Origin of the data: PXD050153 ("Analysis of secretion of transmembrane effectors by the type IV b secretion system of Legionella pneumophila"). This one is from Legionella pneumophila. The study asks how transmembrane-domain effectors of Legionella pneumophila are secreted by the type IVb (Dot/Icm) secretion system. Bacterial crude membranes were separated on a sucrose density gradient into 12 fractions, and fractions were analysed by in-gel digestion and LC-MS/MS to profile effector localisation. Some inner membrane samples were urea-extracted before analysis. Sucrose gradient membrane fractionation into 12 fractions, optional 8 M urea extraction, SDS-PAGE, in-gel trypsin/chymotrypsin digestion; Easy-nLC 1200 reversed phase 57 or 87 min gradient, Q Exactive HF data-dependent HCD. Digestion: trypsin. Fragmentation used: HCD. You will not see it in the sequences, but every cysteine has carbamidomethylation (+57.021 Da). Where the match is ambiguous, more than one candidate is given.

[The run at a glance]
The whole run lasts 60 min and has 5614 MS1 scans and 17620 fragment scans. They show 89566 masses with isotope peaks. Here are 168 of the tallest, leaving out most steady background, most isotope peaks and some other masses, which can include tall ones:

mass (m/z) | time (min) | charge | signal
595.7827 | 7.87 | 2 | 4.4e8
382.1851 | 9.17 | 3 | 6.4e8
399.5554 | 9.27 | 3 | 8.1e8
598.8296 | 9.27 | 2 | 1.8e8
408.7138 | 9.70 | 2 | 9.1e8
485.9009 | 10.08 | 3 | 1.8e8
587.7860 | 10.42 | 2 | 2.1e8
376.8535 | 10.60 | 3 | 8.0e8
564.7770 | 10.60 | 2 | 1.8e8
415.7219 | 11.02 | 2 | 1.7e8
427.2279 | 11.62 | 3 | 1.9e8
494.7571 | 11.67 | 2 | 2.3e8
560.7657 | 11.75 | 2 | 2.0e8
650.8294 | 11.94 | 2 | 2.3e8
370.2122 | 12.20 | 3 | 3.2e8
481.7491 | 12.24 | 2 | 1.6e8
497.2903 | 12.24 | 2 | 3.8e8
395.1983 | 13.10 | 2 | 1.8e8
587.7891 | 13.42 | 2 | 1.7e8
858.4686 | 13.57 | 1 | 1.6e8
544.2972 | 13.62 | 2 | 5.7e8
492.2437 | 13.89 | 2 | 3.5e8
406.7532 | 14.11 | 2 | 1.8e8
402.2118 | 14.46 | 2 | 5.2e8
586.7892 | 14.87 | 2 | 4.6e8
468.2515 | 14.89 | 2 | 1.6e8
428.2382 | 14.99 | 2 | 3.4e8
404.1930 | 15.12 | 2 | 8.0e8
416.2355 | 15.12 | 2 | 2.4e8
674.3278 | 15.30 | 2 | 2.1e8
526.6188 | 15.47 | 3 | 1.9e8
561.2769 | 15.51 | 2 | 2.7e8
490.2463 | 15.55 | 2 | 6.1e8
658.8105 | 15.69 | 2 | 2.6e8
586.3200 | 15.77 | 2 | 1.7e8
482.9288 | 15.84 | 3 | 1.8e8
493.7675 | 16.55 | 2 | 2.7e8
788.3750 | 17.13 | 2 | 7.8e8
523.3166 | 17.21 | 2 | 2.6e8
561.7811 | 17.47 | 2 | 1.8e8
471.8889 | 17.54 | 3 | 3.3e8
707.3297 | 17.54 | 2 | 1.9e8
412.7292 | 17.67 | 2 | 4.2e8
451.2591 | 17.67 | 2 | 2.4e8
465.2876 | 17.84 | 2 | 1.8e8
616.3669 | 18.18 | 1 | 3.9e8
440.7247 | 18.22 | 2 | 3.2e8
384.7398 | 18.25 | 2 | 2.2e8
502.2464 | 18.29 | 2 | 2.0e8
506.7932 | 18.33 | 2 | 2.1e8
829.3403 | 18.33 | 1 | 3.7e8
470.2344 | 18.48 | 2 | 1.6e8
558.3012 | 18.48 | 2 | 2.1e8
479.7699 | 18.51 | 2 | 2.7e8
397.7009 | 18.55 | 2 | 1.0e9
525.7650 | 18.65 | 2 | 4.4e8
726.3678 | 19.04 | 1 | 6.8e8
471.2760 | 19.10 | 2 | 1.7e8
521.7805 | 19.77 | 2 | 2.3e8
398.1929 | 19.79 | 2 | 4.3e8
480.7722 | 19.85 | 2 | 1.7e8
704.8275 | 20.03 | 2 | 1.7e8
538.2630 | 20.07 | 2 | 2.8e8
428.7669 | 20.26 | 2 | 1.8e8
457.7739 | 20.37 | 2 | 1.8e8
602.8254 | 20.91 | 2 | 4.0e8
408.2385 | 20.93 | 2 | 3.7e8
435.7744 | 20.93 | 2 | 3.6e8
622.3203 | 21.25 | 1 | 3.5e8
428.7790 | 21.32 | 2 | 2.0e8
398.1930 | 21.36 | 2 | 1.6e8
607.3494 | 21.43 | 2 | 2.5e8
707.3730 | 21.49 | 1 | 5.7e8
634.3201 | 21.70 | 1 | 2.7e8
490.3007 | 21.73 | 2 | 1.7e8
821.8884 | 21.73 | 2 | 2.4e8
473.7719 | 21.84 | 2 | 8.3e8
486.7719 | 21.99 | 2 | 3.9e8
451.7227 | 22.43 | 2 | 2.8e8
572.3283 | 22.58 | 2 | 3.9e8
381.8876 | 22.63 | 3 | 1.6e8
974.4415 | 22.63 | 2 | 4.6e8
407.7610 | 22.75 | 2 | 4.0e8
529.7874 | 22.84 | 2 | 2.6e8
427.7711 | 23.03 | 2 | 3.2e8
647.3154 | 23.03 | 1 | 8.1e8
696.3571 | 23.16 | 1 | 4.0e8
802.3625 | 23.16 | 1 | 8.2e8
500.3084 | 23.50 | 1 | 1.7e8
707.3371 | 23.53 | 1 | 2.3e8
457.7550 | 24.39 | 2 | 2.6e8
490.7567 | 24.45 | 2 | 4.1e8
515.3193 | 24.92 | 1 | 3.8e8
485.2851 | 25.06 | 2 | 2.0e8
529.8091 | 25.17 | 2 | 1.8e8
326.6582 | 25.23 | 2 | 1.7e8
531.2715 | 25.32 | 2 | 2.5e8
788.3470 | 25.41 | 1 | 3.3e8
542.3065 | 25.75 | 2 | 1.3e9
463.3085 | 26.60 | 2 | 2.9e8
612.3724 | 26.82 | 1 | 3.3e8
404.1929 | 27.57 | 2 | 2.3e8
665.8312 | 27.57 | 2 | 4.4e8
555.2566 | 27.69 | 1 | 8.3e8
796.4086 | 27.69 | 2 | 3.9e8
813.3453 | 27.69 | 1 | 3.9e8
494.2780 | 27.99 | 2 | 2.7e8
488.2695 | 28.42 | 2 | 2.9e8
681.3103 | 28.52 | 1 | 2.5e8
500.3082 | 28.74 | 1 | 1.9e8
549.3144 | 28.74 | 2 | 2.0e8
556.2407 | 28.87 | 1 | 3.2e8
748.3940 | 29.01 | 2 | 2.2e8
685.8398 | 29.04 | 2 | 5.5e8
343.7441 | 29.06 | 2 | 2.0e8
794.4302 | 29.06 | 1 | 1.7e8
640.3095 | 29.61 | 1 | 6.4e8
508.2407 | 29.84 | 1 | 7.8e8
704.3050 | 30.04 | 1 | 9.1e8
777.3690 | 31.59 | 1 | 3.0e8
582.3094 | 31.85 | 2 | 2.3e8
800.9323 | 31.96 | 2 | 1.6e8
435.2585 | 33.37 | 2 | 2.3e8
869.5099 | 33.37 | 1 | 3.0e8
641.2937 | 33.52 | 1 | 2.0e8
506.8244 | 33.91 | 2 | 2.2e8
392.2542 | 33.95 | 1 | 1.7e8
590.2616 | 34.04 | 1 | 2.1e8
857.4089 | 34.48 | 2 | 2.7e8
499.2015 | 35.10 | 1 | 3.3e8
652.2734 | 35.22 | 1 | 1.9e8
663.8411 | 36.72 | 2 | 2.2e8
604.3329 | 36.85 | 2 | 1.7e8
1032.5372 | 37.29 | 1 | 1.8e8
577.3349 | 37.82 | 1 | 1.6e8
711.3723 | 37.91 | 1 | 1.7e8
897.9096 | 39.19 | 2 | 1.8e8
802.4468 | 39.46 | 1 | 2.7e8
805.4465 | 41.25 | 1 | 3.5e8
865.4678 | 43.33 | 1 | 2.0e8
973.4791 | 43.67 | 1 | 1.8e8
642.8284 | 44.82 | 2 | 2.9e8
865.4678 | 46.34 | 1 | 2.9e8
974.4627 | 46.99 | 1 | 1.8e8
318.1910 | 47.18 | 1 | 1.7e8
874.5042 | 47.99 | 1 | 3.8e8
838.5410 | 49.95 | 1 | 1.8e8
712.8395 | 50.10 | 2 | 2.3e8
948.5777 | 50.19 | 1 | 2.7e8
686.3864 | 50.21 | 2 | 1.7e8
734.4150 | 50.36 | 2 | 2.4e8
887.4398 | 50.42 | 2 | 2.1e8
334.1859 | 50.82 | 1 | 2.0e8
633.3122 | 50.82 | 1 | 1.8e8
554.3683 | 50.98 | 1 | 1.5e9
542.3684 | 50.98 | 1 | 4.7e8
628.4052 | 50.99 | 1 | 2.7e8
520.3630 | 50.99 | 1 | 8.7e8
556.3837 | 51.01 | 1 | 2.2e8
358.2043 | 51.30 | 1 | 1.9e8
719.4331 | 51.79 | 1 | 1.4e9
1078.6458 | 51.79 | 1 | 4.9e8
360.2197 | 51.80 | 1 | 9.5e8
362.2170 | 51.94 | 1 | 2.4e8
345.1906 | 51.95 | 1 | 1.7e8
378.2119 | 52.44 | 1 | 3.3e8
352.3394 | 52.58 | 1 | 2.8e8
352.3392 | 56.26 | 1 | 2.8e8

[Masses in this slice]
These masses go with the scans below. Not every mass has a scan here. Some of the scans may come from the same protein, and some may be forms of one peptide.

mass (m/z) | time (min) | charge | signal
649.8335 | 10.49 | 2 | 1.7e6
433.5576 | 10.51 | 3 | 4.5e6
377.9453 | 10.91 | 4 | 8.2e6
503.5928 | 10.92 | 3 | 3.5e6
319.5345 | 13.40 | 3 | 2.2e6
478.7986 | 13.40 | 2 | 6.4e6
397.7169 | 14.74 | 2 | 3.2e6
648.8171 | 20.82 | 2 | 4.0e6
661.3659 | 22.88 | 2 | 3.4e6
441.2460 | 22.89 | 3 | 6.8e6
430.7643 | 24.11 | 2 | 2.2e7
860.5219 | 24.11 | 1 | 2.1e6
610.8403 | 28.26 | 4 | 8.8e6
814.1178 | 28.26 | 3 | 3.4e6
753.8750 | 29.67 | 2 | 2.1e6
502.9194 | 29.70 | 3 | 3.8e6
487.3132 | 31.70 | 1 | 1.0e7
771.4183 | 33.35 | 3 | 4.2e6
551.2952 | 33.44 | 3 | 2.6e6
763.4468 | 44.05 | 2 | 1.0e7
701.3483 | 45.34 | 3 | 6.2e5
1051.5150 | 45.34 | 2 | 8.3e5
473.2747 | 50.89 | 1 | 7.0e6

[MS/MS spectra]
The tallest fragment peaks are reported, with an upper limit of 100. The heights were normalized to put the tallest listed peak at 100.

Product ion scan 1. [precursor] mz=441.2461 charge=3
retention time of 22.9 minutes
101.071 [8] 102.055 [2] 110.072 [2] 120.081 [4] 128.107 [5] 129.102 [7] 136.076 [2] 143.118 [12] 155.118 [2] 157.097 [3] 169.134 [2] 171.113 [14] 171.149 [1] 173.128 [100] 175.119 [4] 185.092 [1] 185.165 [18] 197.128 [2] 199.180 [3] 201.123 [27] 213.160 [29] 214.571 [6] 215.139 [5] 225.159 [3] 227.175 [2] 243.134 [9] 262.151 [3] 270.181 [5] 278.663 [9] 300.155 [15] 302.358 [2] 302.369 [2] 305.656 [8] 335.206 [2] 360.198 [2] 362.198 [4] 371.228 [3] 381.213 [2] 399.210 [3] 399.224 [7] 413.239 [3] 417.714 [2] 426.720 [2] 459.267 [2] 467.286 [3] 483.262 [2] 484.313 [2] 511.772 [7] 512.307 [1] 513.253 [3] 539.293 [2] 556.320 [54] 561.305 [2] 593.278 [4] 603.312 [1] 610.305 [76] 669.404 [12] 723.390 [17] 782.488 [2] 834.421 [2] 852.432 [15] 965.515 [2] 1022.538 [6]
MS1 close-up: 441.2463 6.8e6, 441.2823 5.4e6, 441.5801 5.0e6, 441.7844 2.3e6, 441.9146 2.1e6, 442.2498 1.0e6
Sequence: TVVGLELPNHSR (confidence 0.99)
Source protein: DNA translocase FtsK (JBJ86_14875, A0A129WBF9)
Peak identities: 102.055 is imm E | 110.072 is imm H | 129.102 is int. VG-CO | 143.118 is int. GL-CO | 157.097 is int. VG | 171.113 is int. GL | 173.128 is a_2 | 175.119 is y_1 | 201.123 is b_2 | 215.139 is int. LE-CO | 243.134 is int. LE | 262.151 is y_2 | 270.181 is int. VGL | 300.155 is int. GLE | 305.656 is y_5++ | 362.198 is y_6++ | 399.210 is y_3 | 399.224 is int. VGLE | 413.239 is int. GLEL | 417.714 is y_7-H2O++ | 426.720 is y_7++ | 483.262 is y_8++ | 511.772 is y_9++ | 513.253 is y_4 | 561.305 is y_10++ | 593.278 is y_5-NH3 | 610.305 is y_5 | 723.390 is y_6 | 834.421 is y_7-H2O | 852.432 is y_7 | 965.515 is y_8 | 1022.538 is y_9
Apparently also in the isolation window: VLIPVNAR (2+, m/z 441.28): 213.160 is b_2 | 360.198 is y_3 | 459.267 is y_4 | 556.320 is y_5 | 669.404 is y_6 | 782.488 is y_7

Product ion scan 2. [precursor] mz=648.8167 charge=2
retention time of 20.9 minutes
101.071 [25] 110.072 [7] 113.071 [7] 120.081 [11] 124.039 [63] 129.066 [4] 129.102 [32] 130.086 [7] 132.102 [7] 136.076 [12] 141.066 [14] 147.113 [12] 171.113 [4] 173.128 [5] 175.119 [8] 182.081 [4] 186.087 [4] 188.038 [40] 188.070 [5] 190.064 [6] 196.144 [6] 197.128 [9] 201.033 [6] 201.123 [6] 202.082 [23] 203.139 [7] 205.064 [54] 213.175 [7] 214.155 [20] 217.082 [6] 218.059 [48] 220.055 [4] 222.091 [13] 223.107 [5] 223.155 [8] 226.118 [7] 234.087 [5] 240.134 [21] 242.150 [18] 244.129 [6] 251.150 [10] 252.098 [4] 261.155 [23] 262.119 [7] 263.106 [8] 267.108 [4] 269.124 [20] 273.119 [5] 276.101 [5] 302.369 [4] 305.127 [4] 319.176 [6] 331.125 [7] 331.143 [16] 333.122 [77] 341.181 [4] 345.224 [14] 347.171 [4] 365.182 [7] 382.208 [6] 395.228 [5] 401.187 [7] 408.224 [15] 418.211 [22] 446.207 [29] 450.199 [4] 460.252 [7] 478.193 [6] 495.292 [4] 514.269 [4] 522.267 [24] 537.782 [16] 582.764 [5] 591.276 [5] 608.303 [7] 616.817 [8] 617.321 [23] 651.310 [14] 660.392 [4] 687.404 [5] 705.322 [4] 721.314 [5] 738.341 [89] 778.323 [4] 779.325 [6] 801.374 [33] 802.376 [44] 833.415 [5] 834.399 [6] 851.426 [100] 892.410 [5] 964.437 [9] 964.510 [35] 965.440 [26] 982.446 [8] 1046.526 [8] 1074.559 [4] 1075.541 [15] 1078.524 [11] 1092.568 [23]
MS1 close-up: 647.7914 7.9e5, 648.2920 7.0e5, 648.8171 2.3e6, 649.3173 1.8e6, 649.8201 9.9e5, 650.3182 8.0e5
Sequence: GM(+15.99)QIISENFNK (confidence 0.99)
Source protein: DNA translocase FtsK (JBJ86_14875, A0A129WBF9)
Peak identities: 101.071 is imm Q | 120.081 is imm F | 129.102 is y_1-H2O | 130.086 is y_1-NH3 | 141.066 is b_2-CH4SO | 147.113 is y_1 | 205.064 is b_2 | 244.129 is y_2-NH3 | 261.155 is y_2 | 269.124 is b_3-CH4SO | 305.127 is a_3 | 331.125 is int. SEN | 333.122 is b_3 | 382.208 is b_4-CH4SO | 408.224 is y_3 | 418.211 is a_4 | 446.207 is b_4 | 478.193 is int. SENF | 495.292 is b_5-CH4SO | 522.267 is y_4 | 537.782 is y_9-H2O++ | 616.817 is parent-CH4SO++ | 651.310 is y_5 | 721.314 is y_6-NH3 | 738.341 is y_6 | 833.415 is y_7-H2O | 834.399 is y_7-NH3 | 851.426 is y_7 | 964.510 is y_8 | 1074.559 is y_9-H2O | 1075.541 is y_9-NH3 | 1092.568 is y_9

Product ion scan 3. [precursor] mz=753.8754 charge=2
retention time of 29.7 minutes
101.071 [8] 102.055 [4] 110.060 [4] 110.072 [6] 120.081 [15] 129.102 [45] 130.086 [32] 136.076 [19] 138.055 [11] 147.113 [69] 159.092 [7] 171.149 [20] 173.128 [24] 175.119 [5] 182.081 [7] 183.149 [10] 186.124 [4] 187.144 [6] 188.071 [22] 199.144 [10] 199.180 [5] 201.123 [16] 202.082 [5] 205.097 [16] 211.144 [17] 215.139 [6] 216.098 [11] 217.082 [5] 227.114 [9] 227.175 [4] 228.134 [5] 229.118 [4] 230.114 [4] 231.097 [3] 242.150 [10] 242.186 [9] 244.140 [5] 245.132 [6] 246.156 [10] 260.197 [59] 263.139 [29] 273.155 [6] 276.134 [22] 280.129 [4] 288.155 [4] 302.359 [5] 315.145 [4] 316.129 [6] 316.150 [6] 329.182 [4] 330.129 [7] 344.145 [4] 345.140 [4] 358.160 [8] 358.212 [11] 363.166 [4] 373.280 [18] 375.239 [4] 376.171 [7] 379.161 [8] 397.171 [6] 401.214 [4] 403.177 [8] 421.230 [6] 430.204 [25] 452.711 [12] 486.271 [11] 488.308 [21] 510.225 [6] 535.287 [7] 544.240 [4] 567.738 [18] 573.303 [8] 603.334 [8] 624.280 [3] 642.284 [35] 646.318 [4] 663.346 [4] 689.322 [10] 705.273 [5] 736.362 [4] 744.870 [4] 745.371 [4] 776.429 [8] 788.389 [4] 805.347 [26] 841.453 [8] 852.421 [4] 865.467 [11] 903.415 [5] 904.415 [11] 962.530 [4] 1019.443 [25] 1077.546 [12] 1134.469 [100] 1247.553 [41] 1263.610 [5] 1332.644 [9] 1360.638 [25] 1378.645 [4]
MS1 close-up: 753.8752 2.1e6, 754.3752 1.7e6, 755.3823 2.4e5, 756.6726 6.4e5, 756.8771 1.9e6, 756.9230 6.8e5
Sequence: SRGEPDYVDDILK (confidence 0.99)
Source protein: DNA translocase FtsK (JBJ86_14875, A0A129WBF9)
Peak identities: 102.055 is imm E | 129.102 is y_1-H2O | 130.086 is y_1-NH3 | 136.076 is imm Y | 147.113 is y_1 | 199.180 is int. IL-CO | 201.123 is int. DI-CO | 227.114 is b_2-NH3 | 227.175 is int. IL | 229.118 is int. DI | 242.186 is y_2-H2O | 244.140 is b_2 | 260.197 is y_2 | 263.139 is int. YV | 330.129 is int. VDD | 344.145 is int. DDI | 373.280 is y_3 | 403.177 is b_7++ | 430.204 is b_4 | 452.711 is b_8++ | 488.308 is y_4 | 510.225 is b_9++ | 567.738 is b_10++ | 603.334 is y_5 | 624.280 is b_11++ | 642.284 is b_6 | 705.273 is int. PDYVDD | 744.870 is parent-H2O++ | 745.371 is parent-H2O++ isotope | 805.347 is b_7 | 865.467 is y_7 | 904.415 is b_8 | 1019.443 is b_9 | 1077.546 is y_9 | 1134.469 is b_10 | 1247.553 is b_11 | 1263.610 is y_11 | 1332.644 is a_12 | 1360.638 is b_12

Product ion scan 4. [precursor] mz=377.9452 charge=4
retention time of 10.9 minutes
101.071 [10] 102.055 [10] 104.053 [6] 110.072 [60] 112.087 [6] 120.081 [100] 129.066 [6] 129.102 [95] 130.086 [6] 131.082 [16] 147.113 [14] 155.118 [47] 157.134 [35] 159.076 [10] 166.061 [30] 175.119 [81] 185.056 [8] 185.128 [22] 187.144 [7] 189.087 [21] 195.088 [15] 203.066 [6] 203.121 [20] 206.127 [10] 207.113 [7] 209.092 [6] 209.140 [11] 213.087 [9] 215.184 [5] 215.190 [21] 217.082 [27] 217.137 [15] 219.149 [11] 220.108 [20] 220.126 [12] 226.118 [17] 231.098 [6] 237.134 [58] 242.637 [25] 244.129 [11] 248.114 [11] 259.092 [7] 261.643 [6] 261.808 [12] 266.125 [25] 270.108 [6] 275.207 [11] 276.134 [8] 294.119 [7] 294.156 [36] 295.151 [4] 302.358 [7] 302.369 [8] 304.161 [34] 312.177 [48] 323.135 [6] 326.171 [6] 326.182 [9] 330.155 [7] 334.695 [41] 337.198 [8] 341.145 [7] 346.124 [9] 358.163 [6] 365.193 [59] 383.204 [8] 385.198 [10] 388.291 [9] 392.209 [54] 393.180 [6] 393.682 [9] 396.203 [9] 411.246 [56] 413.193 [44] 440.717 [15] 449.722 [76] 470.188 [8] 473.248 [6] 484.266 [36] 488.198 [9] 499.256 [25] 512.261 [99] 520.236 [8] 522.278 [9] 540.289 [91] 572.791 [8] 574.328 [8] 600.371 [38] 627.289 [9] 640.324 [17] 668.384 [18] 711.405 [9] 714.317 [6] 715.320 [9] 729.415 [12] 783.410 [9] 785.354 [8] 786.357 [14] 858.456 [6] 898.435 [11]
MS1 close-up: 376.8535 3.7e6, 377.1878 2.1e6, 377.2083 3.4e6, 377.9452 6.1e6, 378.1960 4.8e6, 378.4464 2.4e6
Sequence: VHGAFVDDKEVHR (confidence 0.99)
Source protein: DNA translocase FtsK (JBJ86_14875, A0A129WBF9)
Peak identities: 101.071 is int. GA-CO | 102.055 is imm E | 110.072 is imm H | 112.087 is imm R-NH3 | 120.081 is imm F | 129.066 is int. GA | 175.119 is y_1 | 195.088 is int. HG | 206.127 is y_3++ | 209.140 is a_2 | 237.134 is b_2 | 244.129 is int. DK | 261.643 is y_4-H2O++ | 261.808 is y_6+++ | 266.125 is int. HGA | 276.134 is int. GAF | 294.156 is b_3 | 295.151 is y_2-NH3 | 312.177 is y_2 | 326.182 is y_5-NH3++ | 334.695 is y_5++ | 337.198 is a_4 | 365.193 is b_4 | 383.204 is y_6-H2O++ | 392.209 is y_6++ | 411.246 is y_3 | 413.193 is int. HGAF | 440.717 is y_7-H2O++ | 449.722 is y_7++ | 484.266 is a_5 | 488.198 is int. DDKE | 499.256 is y_8++ | 512.261 is b_5 | 522.278 is y_4-H2O | 540.289 is y_4 | 572.791 is y_9++ | 668.384 is y_5 | 783.410 is y_6 | 898.435 is y_7

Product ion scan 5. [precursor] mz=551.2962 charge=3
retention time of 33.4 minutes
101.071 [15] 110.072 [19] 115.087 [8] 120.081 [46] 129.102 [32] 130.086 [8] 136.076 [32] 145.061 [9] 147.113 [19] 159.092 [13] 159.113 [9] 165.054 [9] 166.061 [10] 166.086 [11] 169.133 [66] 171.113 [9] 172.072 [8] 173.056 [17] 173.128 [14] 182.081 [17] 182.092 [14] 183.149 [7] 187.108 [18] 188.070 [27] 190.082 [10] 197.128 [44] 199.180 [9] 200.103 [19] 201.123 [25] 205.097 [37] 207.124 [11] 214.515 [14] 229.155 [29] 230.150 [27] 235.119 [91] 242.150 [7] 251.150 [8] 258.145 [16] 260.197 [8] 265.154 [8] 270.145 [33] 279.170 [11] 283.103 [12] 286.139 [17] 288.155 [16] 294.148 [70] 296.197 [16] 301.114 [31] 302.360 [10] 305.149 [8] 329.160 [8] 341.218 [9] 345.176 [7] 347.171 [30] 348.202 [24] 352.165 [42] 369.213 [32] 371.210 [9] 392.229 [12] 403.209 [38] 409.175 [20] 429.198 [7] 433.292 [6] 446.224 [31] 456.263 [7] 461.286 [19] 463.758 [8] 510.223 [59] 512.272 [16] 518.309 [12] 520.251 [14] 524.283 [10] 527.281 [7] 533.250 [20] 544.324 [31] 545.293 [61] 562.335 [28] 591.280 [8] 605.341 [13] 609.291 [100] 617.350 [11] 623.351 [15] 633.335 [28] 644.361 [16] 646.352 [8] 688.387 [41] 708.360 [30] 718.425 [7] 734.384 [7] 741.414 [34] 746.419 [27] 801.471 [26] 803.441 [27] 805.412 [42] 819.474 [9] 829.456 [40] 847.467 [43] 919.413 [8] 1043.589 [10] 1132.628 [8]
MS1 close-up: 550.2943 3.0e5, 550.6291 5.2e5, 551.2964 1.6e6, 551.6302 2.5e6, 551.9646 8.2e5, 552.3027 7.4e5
Sequence: DGIPHLLTPVVTDM(+15.99)K (confidence 0.99)
Source protein: DNA translocase FtsK (JBJ86_14875, A0A129WBF9)
Peak identities: 110.072 is imm H | 129.102 is y_1-H2O | 130.086 is y_1-NH3 | 145.061 is a_2 | 147.113 is y_1 | 173.056 is b_2 | 230.150 is y_2-CH4SO | 258.145 is a_3 | 286.139 is b_3 | 294.148 is y_2 | 296.197 is int. PVV | 305.149 is y_5++ | 345.176 is y_3-CH4SO | 348.202 is int. IPH | 371.210 is y_7-CH4SO++ | 403.209 is y_7++ | 409.175 is y_3 | 446.224 is y_4-CH4SO | 461.286 is int. IPHL | 463.758 is b_9-H2O++ | 510.223 is y_4 | 512.272 is int. PVVTD | 520.251 is b_5 | 545.293 is parent-H2O+++ | 562.335 is int. PHLLT | 591.280 is y_5-H2O | 605.341 is a_6 | 609.291 is y_5 | 633.335 is b_6 | 644.361 is y_6-CH4SO | 708.360 is y_6 | 718.425 is a_7 | 741.414 is y_7-CH4SO | 746.419 is b_7 | 805.412 is y_7 | 819.474 is a_8 | 829.456 is b_8-H2O | 847.467 is b_8 | 1043.589 is b_10 | 1132.628 is y_10

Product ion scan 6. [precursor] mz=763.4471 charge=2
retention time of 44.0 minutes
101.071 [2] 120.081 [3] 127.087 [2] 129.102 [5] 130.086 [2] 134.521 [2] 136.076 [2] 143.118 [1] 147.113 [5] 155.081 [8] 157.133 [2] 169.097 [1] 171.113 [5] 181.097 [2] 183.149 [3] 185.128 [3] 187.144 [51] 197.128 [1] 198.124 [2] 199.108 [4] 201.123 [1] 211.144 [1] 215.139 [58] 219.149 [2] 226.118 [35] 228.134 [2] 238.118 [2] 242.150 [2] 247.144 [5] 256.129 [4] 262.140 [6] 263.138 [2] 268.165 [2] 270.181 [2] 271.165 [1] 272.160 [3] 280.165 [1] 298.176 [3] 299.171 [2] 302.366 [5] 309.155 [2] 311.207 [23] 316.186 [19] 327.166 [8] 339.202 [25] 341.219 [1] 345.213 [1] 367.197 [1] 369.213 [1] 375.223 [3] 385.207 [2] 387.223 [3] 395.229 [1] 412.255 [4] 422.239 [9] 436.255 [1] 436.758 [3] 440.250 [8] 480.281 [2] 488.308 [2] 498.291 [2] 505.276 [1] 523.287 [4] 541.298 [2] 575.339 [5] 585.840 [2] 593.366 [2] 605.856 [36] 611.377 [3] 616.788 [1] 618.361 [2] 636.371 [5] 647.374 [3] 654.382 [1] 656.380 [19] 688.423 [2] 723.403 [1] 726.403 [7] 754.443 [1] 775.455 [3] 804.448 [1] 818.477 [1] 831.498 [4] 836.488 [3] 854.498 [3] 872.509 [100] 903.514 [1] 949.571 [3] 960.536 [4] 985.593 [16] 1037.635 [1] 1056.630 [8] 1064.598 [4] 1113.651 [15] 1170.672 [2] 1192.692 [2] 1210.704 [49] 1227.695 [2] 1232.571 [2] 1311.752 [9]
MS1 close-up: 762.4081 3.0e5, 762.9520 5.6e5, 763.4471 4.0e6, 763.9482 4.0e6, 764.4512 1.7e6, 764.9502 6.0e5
Sequence: TITPGALPSLSLLDK (confidence 0.99)
Source protein: DNA translocase FtsK (JBJ86_14875, A0A129WBF9)
Peak identities: 127.087 is int. PG-CO | 129.102 is y_1-H2O | 130.086 is y_1-NH3 | 147.113 is y_1 | 155.081 is int. PG | 157.133 is int. AL-CO | 171.113 is int. TP-CO | 181.097 is int. TP-H2O | 183.149 is int. LP-CO | 185.128 is int. AL | 187.144 is a_2 | 197.128 is b_2-H2O | 199.108 is int. TP | 201.123 is int. SL | 211.144 is int. LP | 215.139 is b_2 | 226.118 is int. PGA | 238.118 is int. TPG-H2O | 242.150 is int. GAL | 256.129 is int. TPG | 262.140 is y_2 | 298.176 is b_3-H2O | 316.186 is b_3 | 327.166 is int. TPGA | 339.202 is int. PGAL | 369.213 is int. ITPG | 375.223 is y_3 | 385.207 is int. PSLS | 395.229 is b_4-H2O | 436.255 is int. PGALP | 436.758 is y_8++ | 488.308 is y_4 | 498.291 is int. PSLSL | 523.287 is b_6-H2O | 541.298 is b_6 | 575.339 is y_5 | 605.856 is y_12++ | 611.377 is int. PSLSLL | 636.371 is b_7-H2O | 647.374 is y_13-H2O++ | 654.382 is b_7 | 656.380 is y_13++ | 688.423 is y_6 | 754.443 is parent-H2O++ | 775.455 is y_7 | 854.498 is y_8-H2O | 872.509 is y_8 | 985.593 is y_9 | 1056.630 is y_10 | 1113.651 is y_11 | 1192.692 is y_12-H2O | 1210.704 is y_12 | 1311.752 is y_13

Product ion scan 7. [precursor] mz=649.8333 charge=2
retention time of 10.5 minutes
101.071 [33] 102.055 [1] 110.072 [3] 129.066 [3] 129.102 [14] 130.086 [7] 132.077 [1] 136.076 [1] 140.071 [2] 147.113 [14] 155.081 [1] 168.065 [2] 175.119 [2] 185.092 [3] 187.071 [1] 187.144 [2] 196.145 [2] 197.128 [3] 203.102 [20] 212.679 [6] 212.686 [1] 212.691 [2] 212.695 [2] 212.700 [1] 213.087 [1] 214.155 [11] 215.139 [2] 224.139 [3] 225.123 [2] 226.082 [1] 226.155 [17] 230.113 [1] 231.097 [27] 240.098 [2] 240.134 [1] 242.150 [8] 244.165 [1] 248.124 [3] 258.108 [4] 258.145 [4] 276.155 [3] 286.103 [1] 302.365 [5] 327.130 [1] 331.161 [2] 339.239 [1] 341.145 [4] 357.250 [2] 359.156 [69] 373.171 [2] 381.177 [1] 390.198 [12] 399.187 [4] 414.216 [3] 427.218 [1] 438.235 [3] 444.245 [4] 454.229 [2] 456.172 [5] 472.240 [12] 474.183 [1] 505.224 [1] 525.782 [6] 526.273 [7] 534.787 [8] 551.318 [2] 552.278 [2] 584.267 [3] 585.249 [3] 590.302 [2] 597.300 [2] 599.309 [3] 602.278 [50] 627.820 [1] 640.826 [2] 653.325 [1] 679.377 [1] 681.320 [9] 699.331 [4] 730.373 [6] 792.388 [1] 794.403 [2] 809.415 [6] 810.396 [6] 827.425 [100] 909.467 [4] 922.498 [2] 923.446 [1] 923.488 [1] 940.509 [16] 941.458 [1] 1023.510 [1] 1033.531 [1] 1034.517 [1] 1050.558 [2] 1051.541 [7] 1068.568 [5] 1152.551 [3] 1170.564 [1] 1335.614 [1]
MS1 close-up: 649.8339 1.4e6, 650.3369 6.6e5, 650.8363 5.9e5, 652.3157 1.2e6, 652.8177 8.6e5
Sequence: TEQLPKPDNEK (confidence 0.99)
Source protein: DNA translocase FtsK (JBJ86_14875, A0A129WBF9)
Peak identities: 101.071 is imm Q | 102.055 is imm E | 129.102 is y_1-H2O | 130.086 is y_1-NH3 | 147.113 is y_1 | 203.102 is a_2 | 213.087 is b_2-H2O | 214.155 is int. QL-CO | 226.155 is int. PK | 230.113 is int. EQ-CO | 231.097 is b_2 | 240.098 is int. EQ-H2O | 242.150 is int. QL | 258.108 is int. EQ | 258.145 is y_2-H2O | 276.155 is y_2 | 327.130 is int. PDN | 331.161 is a_3 | 339.239 is int. LPK | 341.145 is b_3-H2O | 359.156 is b_3 | 373.171 is y_3-NH3 | 390.198 is y_3 | 414.216 is y_7++ | 438.235 is int. PKPD | 444.245 is a_4 | 454.229 is b_4-H2O | 456.172 is int. PDNE | 472.240 is b_4 | 505.224 is y_4 | 525.782 is y_9-H2O++ | 526.273 is y_9-NH3++ | 534.787 is y_9++ | 552.278 is int. PKPDN | 584.267 is y_5-H2O | 585.249 is y_5-NH3 | 590.302 is y_10-H2O++ | 599.309 is y_10++ | 602.278 is y_5 | 640.826 is parent-H2O++ | 679.377 is b_6-H2O | 681.320 is int. PKPDNE | 730.373 is y_6 | 809.415 is y_7-H2O | 810.396 is y_7-NH3 | 827.425 is y_7 | 909.467 is b_8 | 922.498 is y_8-H2O | 923.488 is y_8-NH3 | 940.509 is y_8 | 1023.510 is b_9 | 1050.558 is y_9-H2O | 1051.541 is y_9-NH3 | 1068.568 is y_9 | 1152.551 is b_10

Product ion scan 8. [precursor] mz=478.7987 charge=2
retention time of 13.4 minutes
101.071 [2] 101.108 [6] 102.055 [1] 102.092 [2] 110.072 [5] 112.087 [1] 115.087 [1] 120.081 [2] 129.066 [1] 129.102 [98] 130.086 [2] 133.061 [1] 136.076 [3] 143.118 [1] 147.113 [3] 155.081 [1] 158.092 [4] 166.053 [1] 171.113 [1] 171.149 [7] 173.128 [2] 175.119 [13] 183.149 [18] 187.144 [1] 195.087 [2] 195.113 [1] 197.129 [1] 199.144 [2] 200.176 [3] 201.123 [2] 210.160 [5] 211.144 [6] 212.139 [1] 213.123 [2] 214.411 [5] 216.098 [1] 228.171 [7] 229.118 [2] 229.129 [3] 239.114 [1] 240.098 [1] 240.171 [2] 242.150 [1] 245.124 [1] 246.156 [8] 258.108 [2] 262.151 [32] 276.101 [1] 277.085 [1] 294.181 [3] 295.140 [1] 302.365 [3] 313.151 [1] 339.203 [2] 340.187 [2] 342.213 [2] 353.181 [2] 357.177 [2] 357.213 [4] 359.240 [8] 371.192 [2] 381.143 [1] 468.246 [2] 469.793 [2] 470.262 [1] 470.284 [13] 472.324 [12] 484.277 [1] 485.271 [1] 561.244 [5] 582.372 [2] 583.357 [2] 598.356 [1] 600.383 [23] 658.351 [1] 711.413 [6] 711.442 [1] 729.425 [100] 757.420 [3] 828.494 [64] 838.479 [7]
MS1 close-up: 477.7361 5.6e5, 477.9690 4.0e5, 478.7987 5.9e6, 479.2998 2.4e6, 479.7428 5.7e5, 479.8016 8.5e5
Sequence: KVEQLIAR (confidence 0.99)
Source protein: DNA translocase FtsK (JBJ86_14875, A0A129WBF9)
Peak identities: 101.071 is imm Q | 101.108 is a_1 | 102.055 is imm E | 112.087 is imm R-NH3 | 158.092 is y_1-NH3 | 175.119 is y_1 | 200.176 is a_2 | 201.123 is int. VE-CO | 210.160 is b_2-H2O | 211.144 is b_2-NH3 | 228.171 is b_2 | 229.118 is int. VE | 229.129 is y_2-NH3 | 240.098 is int. EQ-H2O | 242.150 is int. QL | 246.156 is y_2 | 258.108 is int. EQ | 339.203 is b_3-H2O | 340.187 is b_3-NH3 | 342.213 is y_3-NH3 | 353.181 is int. EQL-H2O | 357.177 is int. VEQ | 357.213 is b_3 | 359.240 is y_3 | 371.192 is int. EQL | 468.246 is b_4-NH3 | 469.793 is parent-H2O++ | 470.262 is int. VEQL | 470.284 is parent-NH3++ | 472.324 is y_4 | 484.277 is int. EQLI | 485.271 is b_4 | 583.357 is y_5-NH3 | 598.356 is b_5 | 600.383 is y_5 | 711.413 is y_6-H2O | 711.442 is b_6 | 729.425 is y_6 | 828.494 is y_7

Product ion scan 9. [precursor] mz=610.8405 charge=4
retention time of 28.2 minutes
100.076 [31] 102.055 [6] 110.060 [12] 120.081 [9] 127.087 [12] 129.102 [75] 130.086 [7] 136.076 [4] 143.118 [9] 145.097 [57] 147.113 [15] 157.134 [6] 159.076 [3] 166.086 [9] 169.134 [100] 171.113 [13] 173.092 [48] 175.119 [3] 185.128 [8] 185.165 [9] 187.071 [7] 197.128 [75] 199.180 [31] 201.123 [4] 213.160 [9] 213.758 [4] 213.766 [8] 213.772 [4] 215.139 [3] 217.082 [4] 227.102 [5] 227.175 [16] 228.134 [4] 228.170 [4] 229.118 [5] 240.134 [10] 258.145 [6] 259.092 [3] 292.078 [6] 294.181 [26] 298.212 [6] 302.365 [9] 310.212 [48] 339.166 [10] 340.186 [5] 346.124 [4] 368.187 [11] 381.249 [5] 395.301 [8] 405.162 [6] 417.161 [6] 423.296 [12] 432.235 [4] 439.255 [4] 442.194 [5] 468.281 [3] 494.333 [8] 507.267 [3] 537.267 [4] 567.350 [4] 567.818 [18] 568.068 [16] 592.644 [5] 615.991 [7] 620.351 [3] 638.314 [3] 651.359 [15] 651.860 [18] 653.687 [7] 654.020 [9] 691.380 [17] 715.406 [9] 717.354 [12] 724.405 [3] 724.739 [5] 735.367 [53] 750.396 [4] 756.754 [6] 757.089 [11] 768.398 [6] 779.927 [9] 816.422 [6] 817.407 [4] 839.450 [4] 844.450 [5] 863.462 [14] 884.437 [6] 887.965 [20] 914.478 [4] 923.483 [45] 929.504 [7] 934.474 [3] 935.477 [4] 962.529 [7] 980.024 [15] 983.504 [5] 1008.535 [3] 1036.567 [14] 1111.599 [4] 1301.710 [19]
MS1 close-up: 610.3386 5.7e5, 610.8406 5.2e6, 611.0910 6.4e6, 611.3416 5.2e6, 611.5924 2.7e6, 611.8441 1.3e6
Sequence: ATPVLIASEEKPEIVKPTNEFK (confidence 0.99)
Source protein: DNA translocase FtsK (JBJ86_14875, A0A129WBF9)
Peak identities: 102.055 is imm E | 120.081 is imm F | 129.102 is y_1-H2O | 130.086 is y_1-NH3 | 145.097 is a_2 | 147.113 is y_1 | 173.092 is b_2 | 294.181 is y_2 | 298.212 is int. LIA | 310.212 is int. PVL | 340.186 is int. PEI | 346.124 is int. SEE | 368.187 is y_6++ | 417.161 is int. ASEE | 423.296 is int. PVLI | 432.235 is y_7++ | 439.255 is int. PEIV | 442.194 is int. PTNE | 468.281 is int. KPEI | 494.333 is int. PVLIA | 537.267 is y_4 | 567.350 is int. PEIVK | 567.818 is y_20++++ | 568.068 is y_20++++ isotope | 615.991 is y_16+++ | 638.314 is y_5 | 651.359 is y_11++ | 651.860 is y_11++ isotope | 653.687 is y_17+++ | 654.020 is y_17+++ isotope | 691.380 is y_18+++ | 715.406 is y_12++ | 717.354 is y_6-H2O | 724.405 is y_19+++ | 724.739 is y_19+++ isotope | 735.367 is y_6 | 756.754 is y_20+++ | 757.089 is y_20+++ isotope | 779.927 is y_13++ | 844.450 is y_14++ | 863.462 is y_7 | 887.965 is y_15++ | 914.478 is y_16-H2O++ | 923.483 is y_16++ | 962.529 is y_8 | 980.024 is y_17++ | 1036.567 is y_18++ | 1301.710 is y_11

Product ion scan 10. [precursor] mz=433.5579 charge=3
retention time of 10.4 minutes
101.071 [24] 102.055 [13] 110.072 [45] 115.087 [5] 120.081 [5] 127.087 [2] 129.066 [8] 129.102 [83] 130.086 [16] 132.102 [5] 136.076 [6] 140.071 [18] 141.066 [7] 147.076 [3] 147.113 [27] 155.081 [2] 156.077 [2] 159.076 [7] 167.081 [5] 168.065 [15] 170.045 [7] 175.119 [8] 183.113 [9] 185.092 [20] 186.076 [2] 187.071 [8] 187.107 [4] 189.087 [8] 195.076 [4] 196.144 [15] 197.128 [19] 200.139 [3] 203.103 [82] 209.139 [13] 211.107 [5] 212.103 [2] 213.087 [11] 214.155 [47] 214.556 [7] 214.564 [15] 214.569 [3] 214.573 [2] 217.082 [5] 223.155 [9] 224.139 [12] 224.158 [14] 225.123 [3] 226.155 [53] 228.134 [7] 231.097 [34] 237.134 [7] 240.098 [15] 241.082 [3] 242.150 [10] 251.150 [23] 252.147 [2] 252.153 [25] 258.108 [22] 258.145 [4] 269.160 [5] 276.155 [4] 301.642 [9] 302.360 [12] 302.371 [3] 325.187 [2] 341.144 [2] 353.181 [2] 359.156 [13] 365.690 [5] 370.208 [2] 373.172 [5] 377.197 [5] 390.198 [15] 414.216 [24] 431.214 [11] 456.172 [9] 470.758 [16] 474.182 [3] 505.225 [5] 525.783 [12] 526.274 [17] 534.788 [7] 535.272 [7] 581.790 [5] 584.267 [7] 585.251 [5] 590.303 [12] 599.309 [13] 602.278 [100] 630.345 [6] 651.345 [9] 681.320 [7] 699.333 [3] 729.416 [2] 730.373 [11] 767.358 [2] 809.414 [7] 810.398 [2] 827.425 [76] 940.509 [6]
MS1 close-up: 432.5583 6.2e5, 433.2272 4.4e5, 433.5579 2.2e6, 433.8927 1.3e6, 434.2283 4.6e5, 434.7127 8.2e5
Same neutral mass as scan 7, at another charge and at about the same time. Recurring here: that scan's y_4, y_5, y_6, y_7, y_7++, y_8, y_9++ and y_10++.
Sequence: TEQLPKPDNEK (confidence 0.99)
Source protein: DNA translocase FtsK (JBJ86_14875, A0A129WBF9)
Peak identities: 101.071 is imm Q | 102.055 is imm E | 129.102 is y_1-H2O | 130.086 is y_1-NH3 | 147.113 is y_1 | 203.103 is a_2 | 213.087 is b_2-H2O | 214.155 is int. QL-CO | 226.155 is int. PK | 231.097 is b_2 | 240.098 is int. EQ-H2O | 242.150 is int. QL | 258.108 is int. EQ | 258.145 is y_2-H2O | 276.155 is y_2 | 301.642 is y_5++ | 341.144 is b_3-H2O | 359.156 is b_3 | 365.690 is y_6++ | 373.172 is y_3-NH3 | 390.198 is y_3 | 414.216 is y_7++ | 456.172 is int. PDNE | 470.758 is y_8++ | 505.225 is y_4 | 525.783 is y_9-H2O++ | 526.274 is y_9-NH3++ | 534.788 is y_9++ | 584.267 is y_5-H2O | 585.251 is y_5-NH3 | 590.303 is y_10-H2O++ | 599.309 is y_10++ | 602.278 is y_5 | 681.320 is int. PKPDNE | 730.373 is y_6 | 809.414 is y_7-H2O | 810.398 is y_7-NH3 | 827.425 is y_7 | 940.509 is y_8

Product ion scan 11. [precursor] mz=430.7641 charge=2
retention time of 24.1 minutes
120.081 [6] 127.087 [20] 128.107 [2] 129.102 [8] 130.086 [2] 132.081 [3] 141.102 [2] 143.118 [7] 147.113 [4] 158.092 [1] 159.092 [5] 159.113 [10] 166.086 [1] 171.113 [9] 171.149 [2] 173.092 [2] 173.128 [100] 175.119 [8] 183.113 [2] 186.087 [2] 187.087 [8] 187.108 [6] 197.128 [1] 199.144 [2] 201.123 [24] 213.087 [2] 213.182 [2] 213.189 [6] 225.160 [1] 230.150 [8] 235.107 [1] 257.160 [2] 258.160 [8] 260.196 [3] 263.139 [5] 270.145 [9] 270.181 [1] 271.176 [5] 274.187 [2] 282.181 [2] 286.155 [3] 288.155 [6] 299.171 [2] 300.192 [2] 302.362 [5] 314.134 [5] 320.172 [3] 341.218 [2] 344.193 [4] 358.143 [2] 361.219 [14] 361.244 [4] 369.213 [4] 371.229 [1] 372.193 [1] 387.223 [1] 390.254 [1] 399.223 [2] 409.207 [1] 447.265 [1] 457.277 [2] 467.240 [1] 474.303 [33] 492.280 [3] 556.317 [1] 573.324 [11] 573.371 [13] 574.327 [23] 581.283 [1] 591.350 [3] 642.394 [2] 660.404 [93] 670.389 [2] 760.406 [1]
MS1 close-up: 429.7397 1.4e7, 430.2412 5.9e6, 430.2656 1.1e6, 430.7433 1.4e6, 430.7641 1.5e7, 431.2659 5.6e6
Sequence: SLSVISVR (confidence 0.99)
Source protein: DNA translocase FtsK (JBJ86_14875, A0A129WBF9)
Peak identities: 158.092 is y_1-NH3 | 159.113 is int. SV-CO | 173.128 is a_2 | 175.119 is y_1 | 183.113 is b_2-H2O | 187.108 is int. SV | 201.123 is b_2 | 257.160 is y_2-NH3 | 270.145 is b_3-H2O | 274.187 is y_2 | 282.181 is int. LSV-H2O | 288.155 is b_3 | 300.192 is int. LSV | 344.193 is y_3-NH3 | 361.219 is y_3 | 369.213 is b_4-H2O | 387.223 is b_4 | 457.277 is y_4-NH3 | 474.303 is y_4 | 573.371 is y_5 | 642.394 is y_6-H2O | 660.404 is y_6

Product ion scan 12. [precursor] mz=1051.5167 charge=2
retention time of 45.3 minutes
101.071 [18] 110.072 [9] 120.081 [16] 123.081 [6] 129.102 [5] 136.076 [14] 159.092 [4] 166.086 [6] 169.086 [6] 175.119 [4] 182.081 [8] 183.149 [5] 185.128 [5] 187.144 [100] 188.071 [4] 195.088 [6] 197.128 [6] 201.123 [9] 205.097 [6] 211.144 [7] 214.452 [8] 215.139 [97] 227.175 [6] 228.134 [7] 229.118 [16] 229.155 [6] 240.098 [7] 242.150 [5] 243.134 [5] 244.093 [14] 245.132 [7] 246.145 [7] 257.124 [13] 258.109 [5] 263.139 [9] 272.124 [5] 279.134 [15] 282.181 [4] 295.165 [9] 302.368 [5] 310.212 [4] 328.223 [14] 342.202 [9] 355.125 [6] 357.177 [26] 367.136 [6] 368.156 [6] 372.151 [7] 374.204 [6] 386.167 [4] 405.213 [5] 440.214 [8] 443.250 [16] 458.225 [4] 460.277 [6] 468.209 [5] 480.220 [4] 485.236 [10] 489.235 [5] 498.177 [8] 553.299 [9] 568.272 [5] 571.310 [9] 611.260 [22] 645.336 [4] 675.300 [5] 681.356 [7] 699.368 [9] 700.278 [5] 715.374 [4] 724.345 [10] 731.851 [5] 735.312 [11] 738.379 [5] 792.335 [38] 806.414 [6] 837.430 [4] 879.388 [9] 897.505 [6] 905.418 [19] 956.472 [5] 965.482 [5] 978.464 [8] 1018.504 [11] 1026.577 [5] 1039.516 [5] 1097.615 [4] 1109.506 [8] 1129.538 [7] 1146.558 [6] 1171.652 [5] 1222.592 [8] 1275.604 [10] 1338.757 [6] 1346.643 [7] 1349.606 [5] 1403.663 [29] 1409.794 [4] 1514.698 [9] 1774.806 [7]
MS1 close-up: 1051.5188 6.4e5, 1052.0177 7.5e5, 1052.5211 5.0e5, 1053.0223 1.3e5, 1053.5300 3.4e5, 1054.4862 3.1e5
Sequence: TILDQQGAEQLLGHGDMLY (confidence 0.99)
Source protein: DNA translocase FtsK (JBJ86_14875, A0A129WBF9)
Peak identities: 101.071 is imm Q | 110.072 is imm H | 136.076 is imm Y | 182.081 is y_1 | 187.144 is a_2 | 195.088 is int. GH | 197.128 is b_2-H2O | 201.123 is int. LD-CO | 215.139 is b_2 | 227.175 is int. IL | 229.118 is int. LD | 240.098 is int. EQ-H2O | 242.150 is int. QL | 244.093 is int. DQ | 245.132 is int. ML | 257.124 is int. QQ | 258.109 is int. EQ | 295.165 is y_2 | 310.212 is b_3-H2O | 328.223 is b_3 | 342.202 is int. ILD | 357.177 is int. LDQ | 367.136 is int. GHGD | 372.151 is int. DQQ | 386.167 is int. QGAE | 443.250 is b_4 | 485.236 is int. LDQQ | 553.299 is b_5-H2O | 571.310 is b_5 | 681.356 is b_6-H2O | 699.368 is b_6 | 735.312 is y_6 | 738.379 is b_7-H2O | 792.335 is y_7 | 879.388 is y_16-NH3++ | 905.418 is y_8 | 956.472 is b_9 | 1018.504 is y_9 | 1129.538 is y_10-NH3 | 1146.558 is y_10 | 1275.604 is y_11 | 1346.643 is y_12 | 1403.663 is y_13 | 1514.698 is y_14-NH3 | 1774.806 is y_16

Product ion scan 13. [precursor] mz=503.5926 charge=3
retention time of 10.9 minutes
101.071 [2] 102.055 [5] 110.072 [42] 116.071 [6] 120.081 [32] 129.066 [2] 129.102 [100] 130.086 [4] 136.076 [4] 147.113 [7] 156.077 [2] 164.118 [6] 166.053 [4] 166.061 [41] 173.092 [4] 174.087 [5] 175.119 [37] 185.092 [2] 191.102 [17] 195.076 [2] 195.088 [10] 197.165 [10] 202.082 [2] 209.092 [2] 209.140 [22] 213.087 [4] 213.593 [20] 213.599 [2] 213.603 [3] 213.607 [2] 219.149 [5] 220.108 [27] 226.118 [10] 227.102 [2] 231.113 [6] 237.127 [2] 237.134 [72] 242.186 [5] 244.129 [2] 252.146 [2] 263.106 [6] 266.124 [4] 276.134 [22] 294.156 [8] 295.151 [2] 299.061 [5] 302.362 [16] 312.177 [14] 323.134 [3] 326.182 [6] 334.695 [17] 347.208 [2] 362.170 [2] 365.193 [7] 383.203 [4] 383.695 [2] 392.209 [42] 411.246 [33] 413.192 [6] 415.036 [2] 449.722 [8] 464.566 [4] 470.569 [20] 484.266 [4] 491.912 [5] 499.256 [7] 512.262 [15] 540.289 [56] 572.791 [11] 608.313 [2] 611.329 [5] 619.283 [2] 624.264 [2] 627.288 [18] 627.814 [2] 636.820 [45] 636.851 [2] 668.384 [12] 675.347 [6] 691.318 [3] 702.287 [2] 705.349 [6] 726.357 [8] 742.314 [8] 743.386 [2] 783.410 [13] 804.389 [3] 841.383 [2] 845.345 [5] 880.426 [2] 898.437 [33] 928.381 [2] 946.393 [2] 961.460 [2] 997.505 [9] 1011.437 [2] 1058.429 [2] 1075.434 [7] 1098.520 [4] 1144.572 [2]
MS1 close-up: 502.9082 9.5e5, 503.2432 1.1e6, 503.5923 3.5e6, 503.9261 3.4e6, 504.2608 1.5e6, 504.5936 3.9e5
Same neutral mass as scan 4, at another charge and at about the same time. Shared peaks include that scan's y_5, y_5++, y_6, y_6++, y_7, y_7++, y_8++ and y_9++.
Sequence: VHGAFVDDKEVHR (confidence 0.99)
Source protein: DNA translocase FtsK (JBJ86_14875, A0A129WBF9)
Peak identities: 101.071 is int. GA-CO | 102.055 is imm E | 110.072 is imm H | 120.081 is imm F | 129.066 is int. GA | 175.119 is y_1 | 195.088 is int. HG | 209.140 is a_2 | 237.134 is b_2 | 244.129 is int. DK | 266.124 is int. HGA | 276.134 is int. GAF | 294.156 is b_3 | 295.151 is y_2-NH3 | 312.177 is y_2 | 326.182 is y_5-NH3++ | 334.695 is y_5++ | 362.170 is int. FVD | 365.193 is b_4 | 383.203 is y_6-H2O++ | 383.695 is y_6-NH3++ | 392.209 is y_6++ | 411.246 is y_3 | 413.192 is int. HGAF | 449.722 is y_7++ | 470.569 is y_12+++ | 484.266 is a_5 | 499.256 is y_8++ | 512.262 is b_5 | 540.289 is y_4 | 572.791 is y_9++ | 608.313 is y_10++ | 611.329 is b_6 | 627.814 is y_11-H2O++ | 636.820 is y_11++ | 668.384 is y_5 | 705.349 is y_12++ | 726.357 is b_7 | 783.410 is y_6 | 841.383 is b_8 | 880.426 is y_7-H2O | 898.437 is y_7 | 997.505 is y_8 | 1098.520 is b_10 | 1144.572 is y_9

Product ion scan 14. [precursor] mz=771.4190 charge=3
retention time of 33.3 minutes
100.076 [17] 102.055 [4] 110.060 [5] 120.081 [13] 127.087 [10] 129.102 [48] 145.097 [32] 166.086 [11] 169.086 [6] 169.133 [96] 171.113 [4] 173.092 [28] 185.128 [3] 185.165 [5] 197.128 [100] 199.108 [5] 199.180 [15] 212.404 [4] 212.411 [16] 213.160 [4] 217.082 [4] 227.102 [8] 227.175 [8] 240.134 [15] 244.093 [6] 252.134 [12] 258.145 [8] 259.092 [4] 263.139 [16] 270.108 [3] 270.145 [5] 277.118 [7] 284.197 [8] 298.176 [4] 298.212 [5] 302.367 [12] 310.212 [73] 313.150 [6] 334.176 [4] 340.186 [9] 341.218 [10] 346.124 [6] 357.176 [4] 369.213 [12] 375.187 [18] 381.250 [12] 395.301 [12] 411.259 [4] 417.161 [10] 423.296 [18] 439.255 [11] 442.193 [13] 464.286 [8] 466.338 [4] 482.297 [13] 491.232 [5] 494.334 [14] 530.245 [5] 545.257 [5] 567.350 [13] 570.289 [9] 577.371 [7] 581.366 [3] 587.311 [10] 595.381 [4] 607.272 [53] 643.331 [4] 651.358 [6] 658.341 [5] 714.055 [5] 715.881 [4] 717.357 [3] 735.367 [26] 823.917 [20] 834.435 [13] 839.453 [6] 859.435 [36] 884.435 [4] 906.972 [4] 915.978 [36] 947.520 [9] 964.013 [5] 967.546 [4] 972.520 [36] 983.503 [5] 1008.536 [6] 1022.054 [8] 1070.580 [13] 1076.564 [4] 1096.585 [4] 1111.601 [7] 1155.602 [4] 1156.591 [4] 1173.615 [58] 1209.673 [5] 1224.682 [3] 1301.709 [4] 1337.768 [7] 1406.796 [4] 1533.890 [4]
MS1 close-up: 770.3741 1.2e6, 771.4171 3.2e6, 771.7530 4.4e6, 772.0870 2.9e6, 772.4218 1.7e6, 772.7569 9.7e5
Against scan 9, this peptide measures about 128.10 Da lighter. The peaks in common include scan 9's b_2. Shifted by that mass: that scan's y_2 to 166.086 (y_1 here), y_6 to 607.272 (y_5 here), y_7 to 735.367 (y_6 here), y_8 to 834.435 (y_7 here), y_11 to 1173.615 (y_10 here).
Sequence: ATPVLIASEEKPEIVKPTNEF (confidence 0.99)
Source protein: DNA translocase FtsK (JBJ86_14875, A0A129WBF9)
Peak identities: 102.055 is imm E | 120.081 is imm F | 145.097 is a_2 | 166.086 is y_1 | 173.092 is b_2 | 252.134 is b_3-H2O | 270.145 is b_3 | 277.118 is y_2-H2O | 298.176 is int. TPV | 298.212 is int. LIA | 310.212 is int. PVL | 313.150 is int. PTN | 340.186 is int. PEI | 341.218 is a_4 | 346.124 is int. SEE | 369.213 is b_4 | 411.259 is int. TPVL | 417.161 is int. ASEE | 423.296 is int. PVLI | 439.255 is int. PEIV | 442.193 is int. PTNE | 464.286 is b_5-H2O | 482.297 is b_5 | 494.334 is int. PVLIA | 567.350 is int. PEIVK | 577.371 is b_6-H2O | 581.366 is int. PVLIAS | 587.311 is y_10++ | 595.381 is b_6 | 607.272 is y_5 | 651.358 is y_11++ | 714.055 is y_19+++ | 715.881 is y_12++ | 717.357 is y_6-H2O | 735.367 is y_6 | 823.917 is y_14++ | 834.435 is y_7 | 859.435 is y_15++ | 906.972 is y_16-H2O++ | 915.978 is y_16++ | 947.520 is y_8 | 964.013 is y_17-NH3++ | 972.520 is y_17++ | 1022.054 is y_18++ | 1070.580 is y_19++ | 1076.564 is y_9 | 1155.602 is y_10-H2O | 1156.591 is y_10-NH3 | 1173.615 is y_10 | 1301.709 is y_11

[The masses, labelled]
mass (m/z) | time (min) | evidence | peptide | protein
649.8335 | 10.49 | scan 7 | TEQLPKPDNEK | DNA translocase FtsK (A0A129WBF9)
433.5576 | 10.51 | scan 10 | TEQLPKPDNEK | DNA translocase FtsK (A0A129WBF9)
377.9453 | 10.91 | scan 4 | VHGAFVDDKEVHR | DNA translocase FtsK (A0A129WBF9)
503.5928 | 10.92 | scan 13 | VHGAFVDDKEVHR | DNA translocase FtsK (A0A129WBF9)
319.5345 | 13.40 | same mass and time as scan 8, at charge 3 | KVEQLIAR | DNA translocase FtsK (A0A129WBF9)
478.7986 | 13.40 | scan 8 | KVEQLIAR | DNA translocase FtsK (A0A129WBF9)
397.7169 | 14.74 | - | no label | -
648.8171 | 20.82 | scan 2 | GM(+15.99)QIISENFNK | DNA translocase FtsK (A0A129WBF9)
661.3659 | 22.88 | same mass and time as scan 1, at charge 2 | TVVGLELPNHSR | DNA translocase FtsK (A0A129WBF9)
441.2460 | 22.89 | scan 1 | TVVGLELPNHSR | DNA translocase FtsK (A0A129WBF9)
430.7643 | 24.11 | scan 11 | SLSVISVR | DNA translocase FtsK (A0A129WBF9)
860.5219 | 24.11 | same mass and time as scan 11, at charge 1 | SLSVISVR | DNA translocase FtsK (A0A129WBF9)
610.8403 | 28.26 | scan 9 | ATPVLIASEEKPEIVKPTNEFK | DNA translocase FtsK (A0A129WBF9)
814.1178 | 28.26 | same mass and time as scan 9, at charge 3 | ATPVLIASEEKPEIVKPTNEFK | DNA translocase FtsK (A0A129WBF9)
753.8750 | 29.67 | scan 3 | SRGEPDYVDDILK | DNA translocase FtsK (A0A129WBF9)
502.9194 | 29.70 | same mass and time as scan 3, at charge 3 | SRGEPDYVDDILK | DNA translocase FtsK (A0A129WBF9)
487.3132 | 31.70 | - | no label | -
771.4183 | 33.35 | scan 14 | ATPVLIASEEKPEIVKPTNEF | DNA translocase FtsK (A0A129WBF9)
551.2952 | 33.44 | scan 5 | DGIPHLLTPVVTDM(+15.99)K | DNA translocase FtsK (A0A129WBF9)
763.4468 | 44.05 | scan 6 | TITPGALPSLSLLDK | DNA translocase FtsK (A0A129WBF9)
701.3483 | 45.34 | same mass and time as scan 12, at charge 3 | TILDQQGAEQLLGHGDMLY | DNA translocase FtsK (A0A129WBF9)
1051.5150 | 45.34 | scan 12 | TILDQQGAEQLLGHGDMLY | DNA translocase FtsK (A0A129WBF9)
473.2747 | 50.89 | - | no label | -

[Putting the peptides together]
- Scans 1, 2, 3, 4, 5, 6, 7, 8, 9, 10, 11, 12, 13 and 14: 12 peptides of DNA translocase FtsK (JBJ86_14875, A0A129WBF9). These scans cover residues 215-225, 235-245, 264-285, 292-306, 376-383, 392-403, 493-507, 593-600, 648-666, 677-689 and 696-708 of its 794 residues.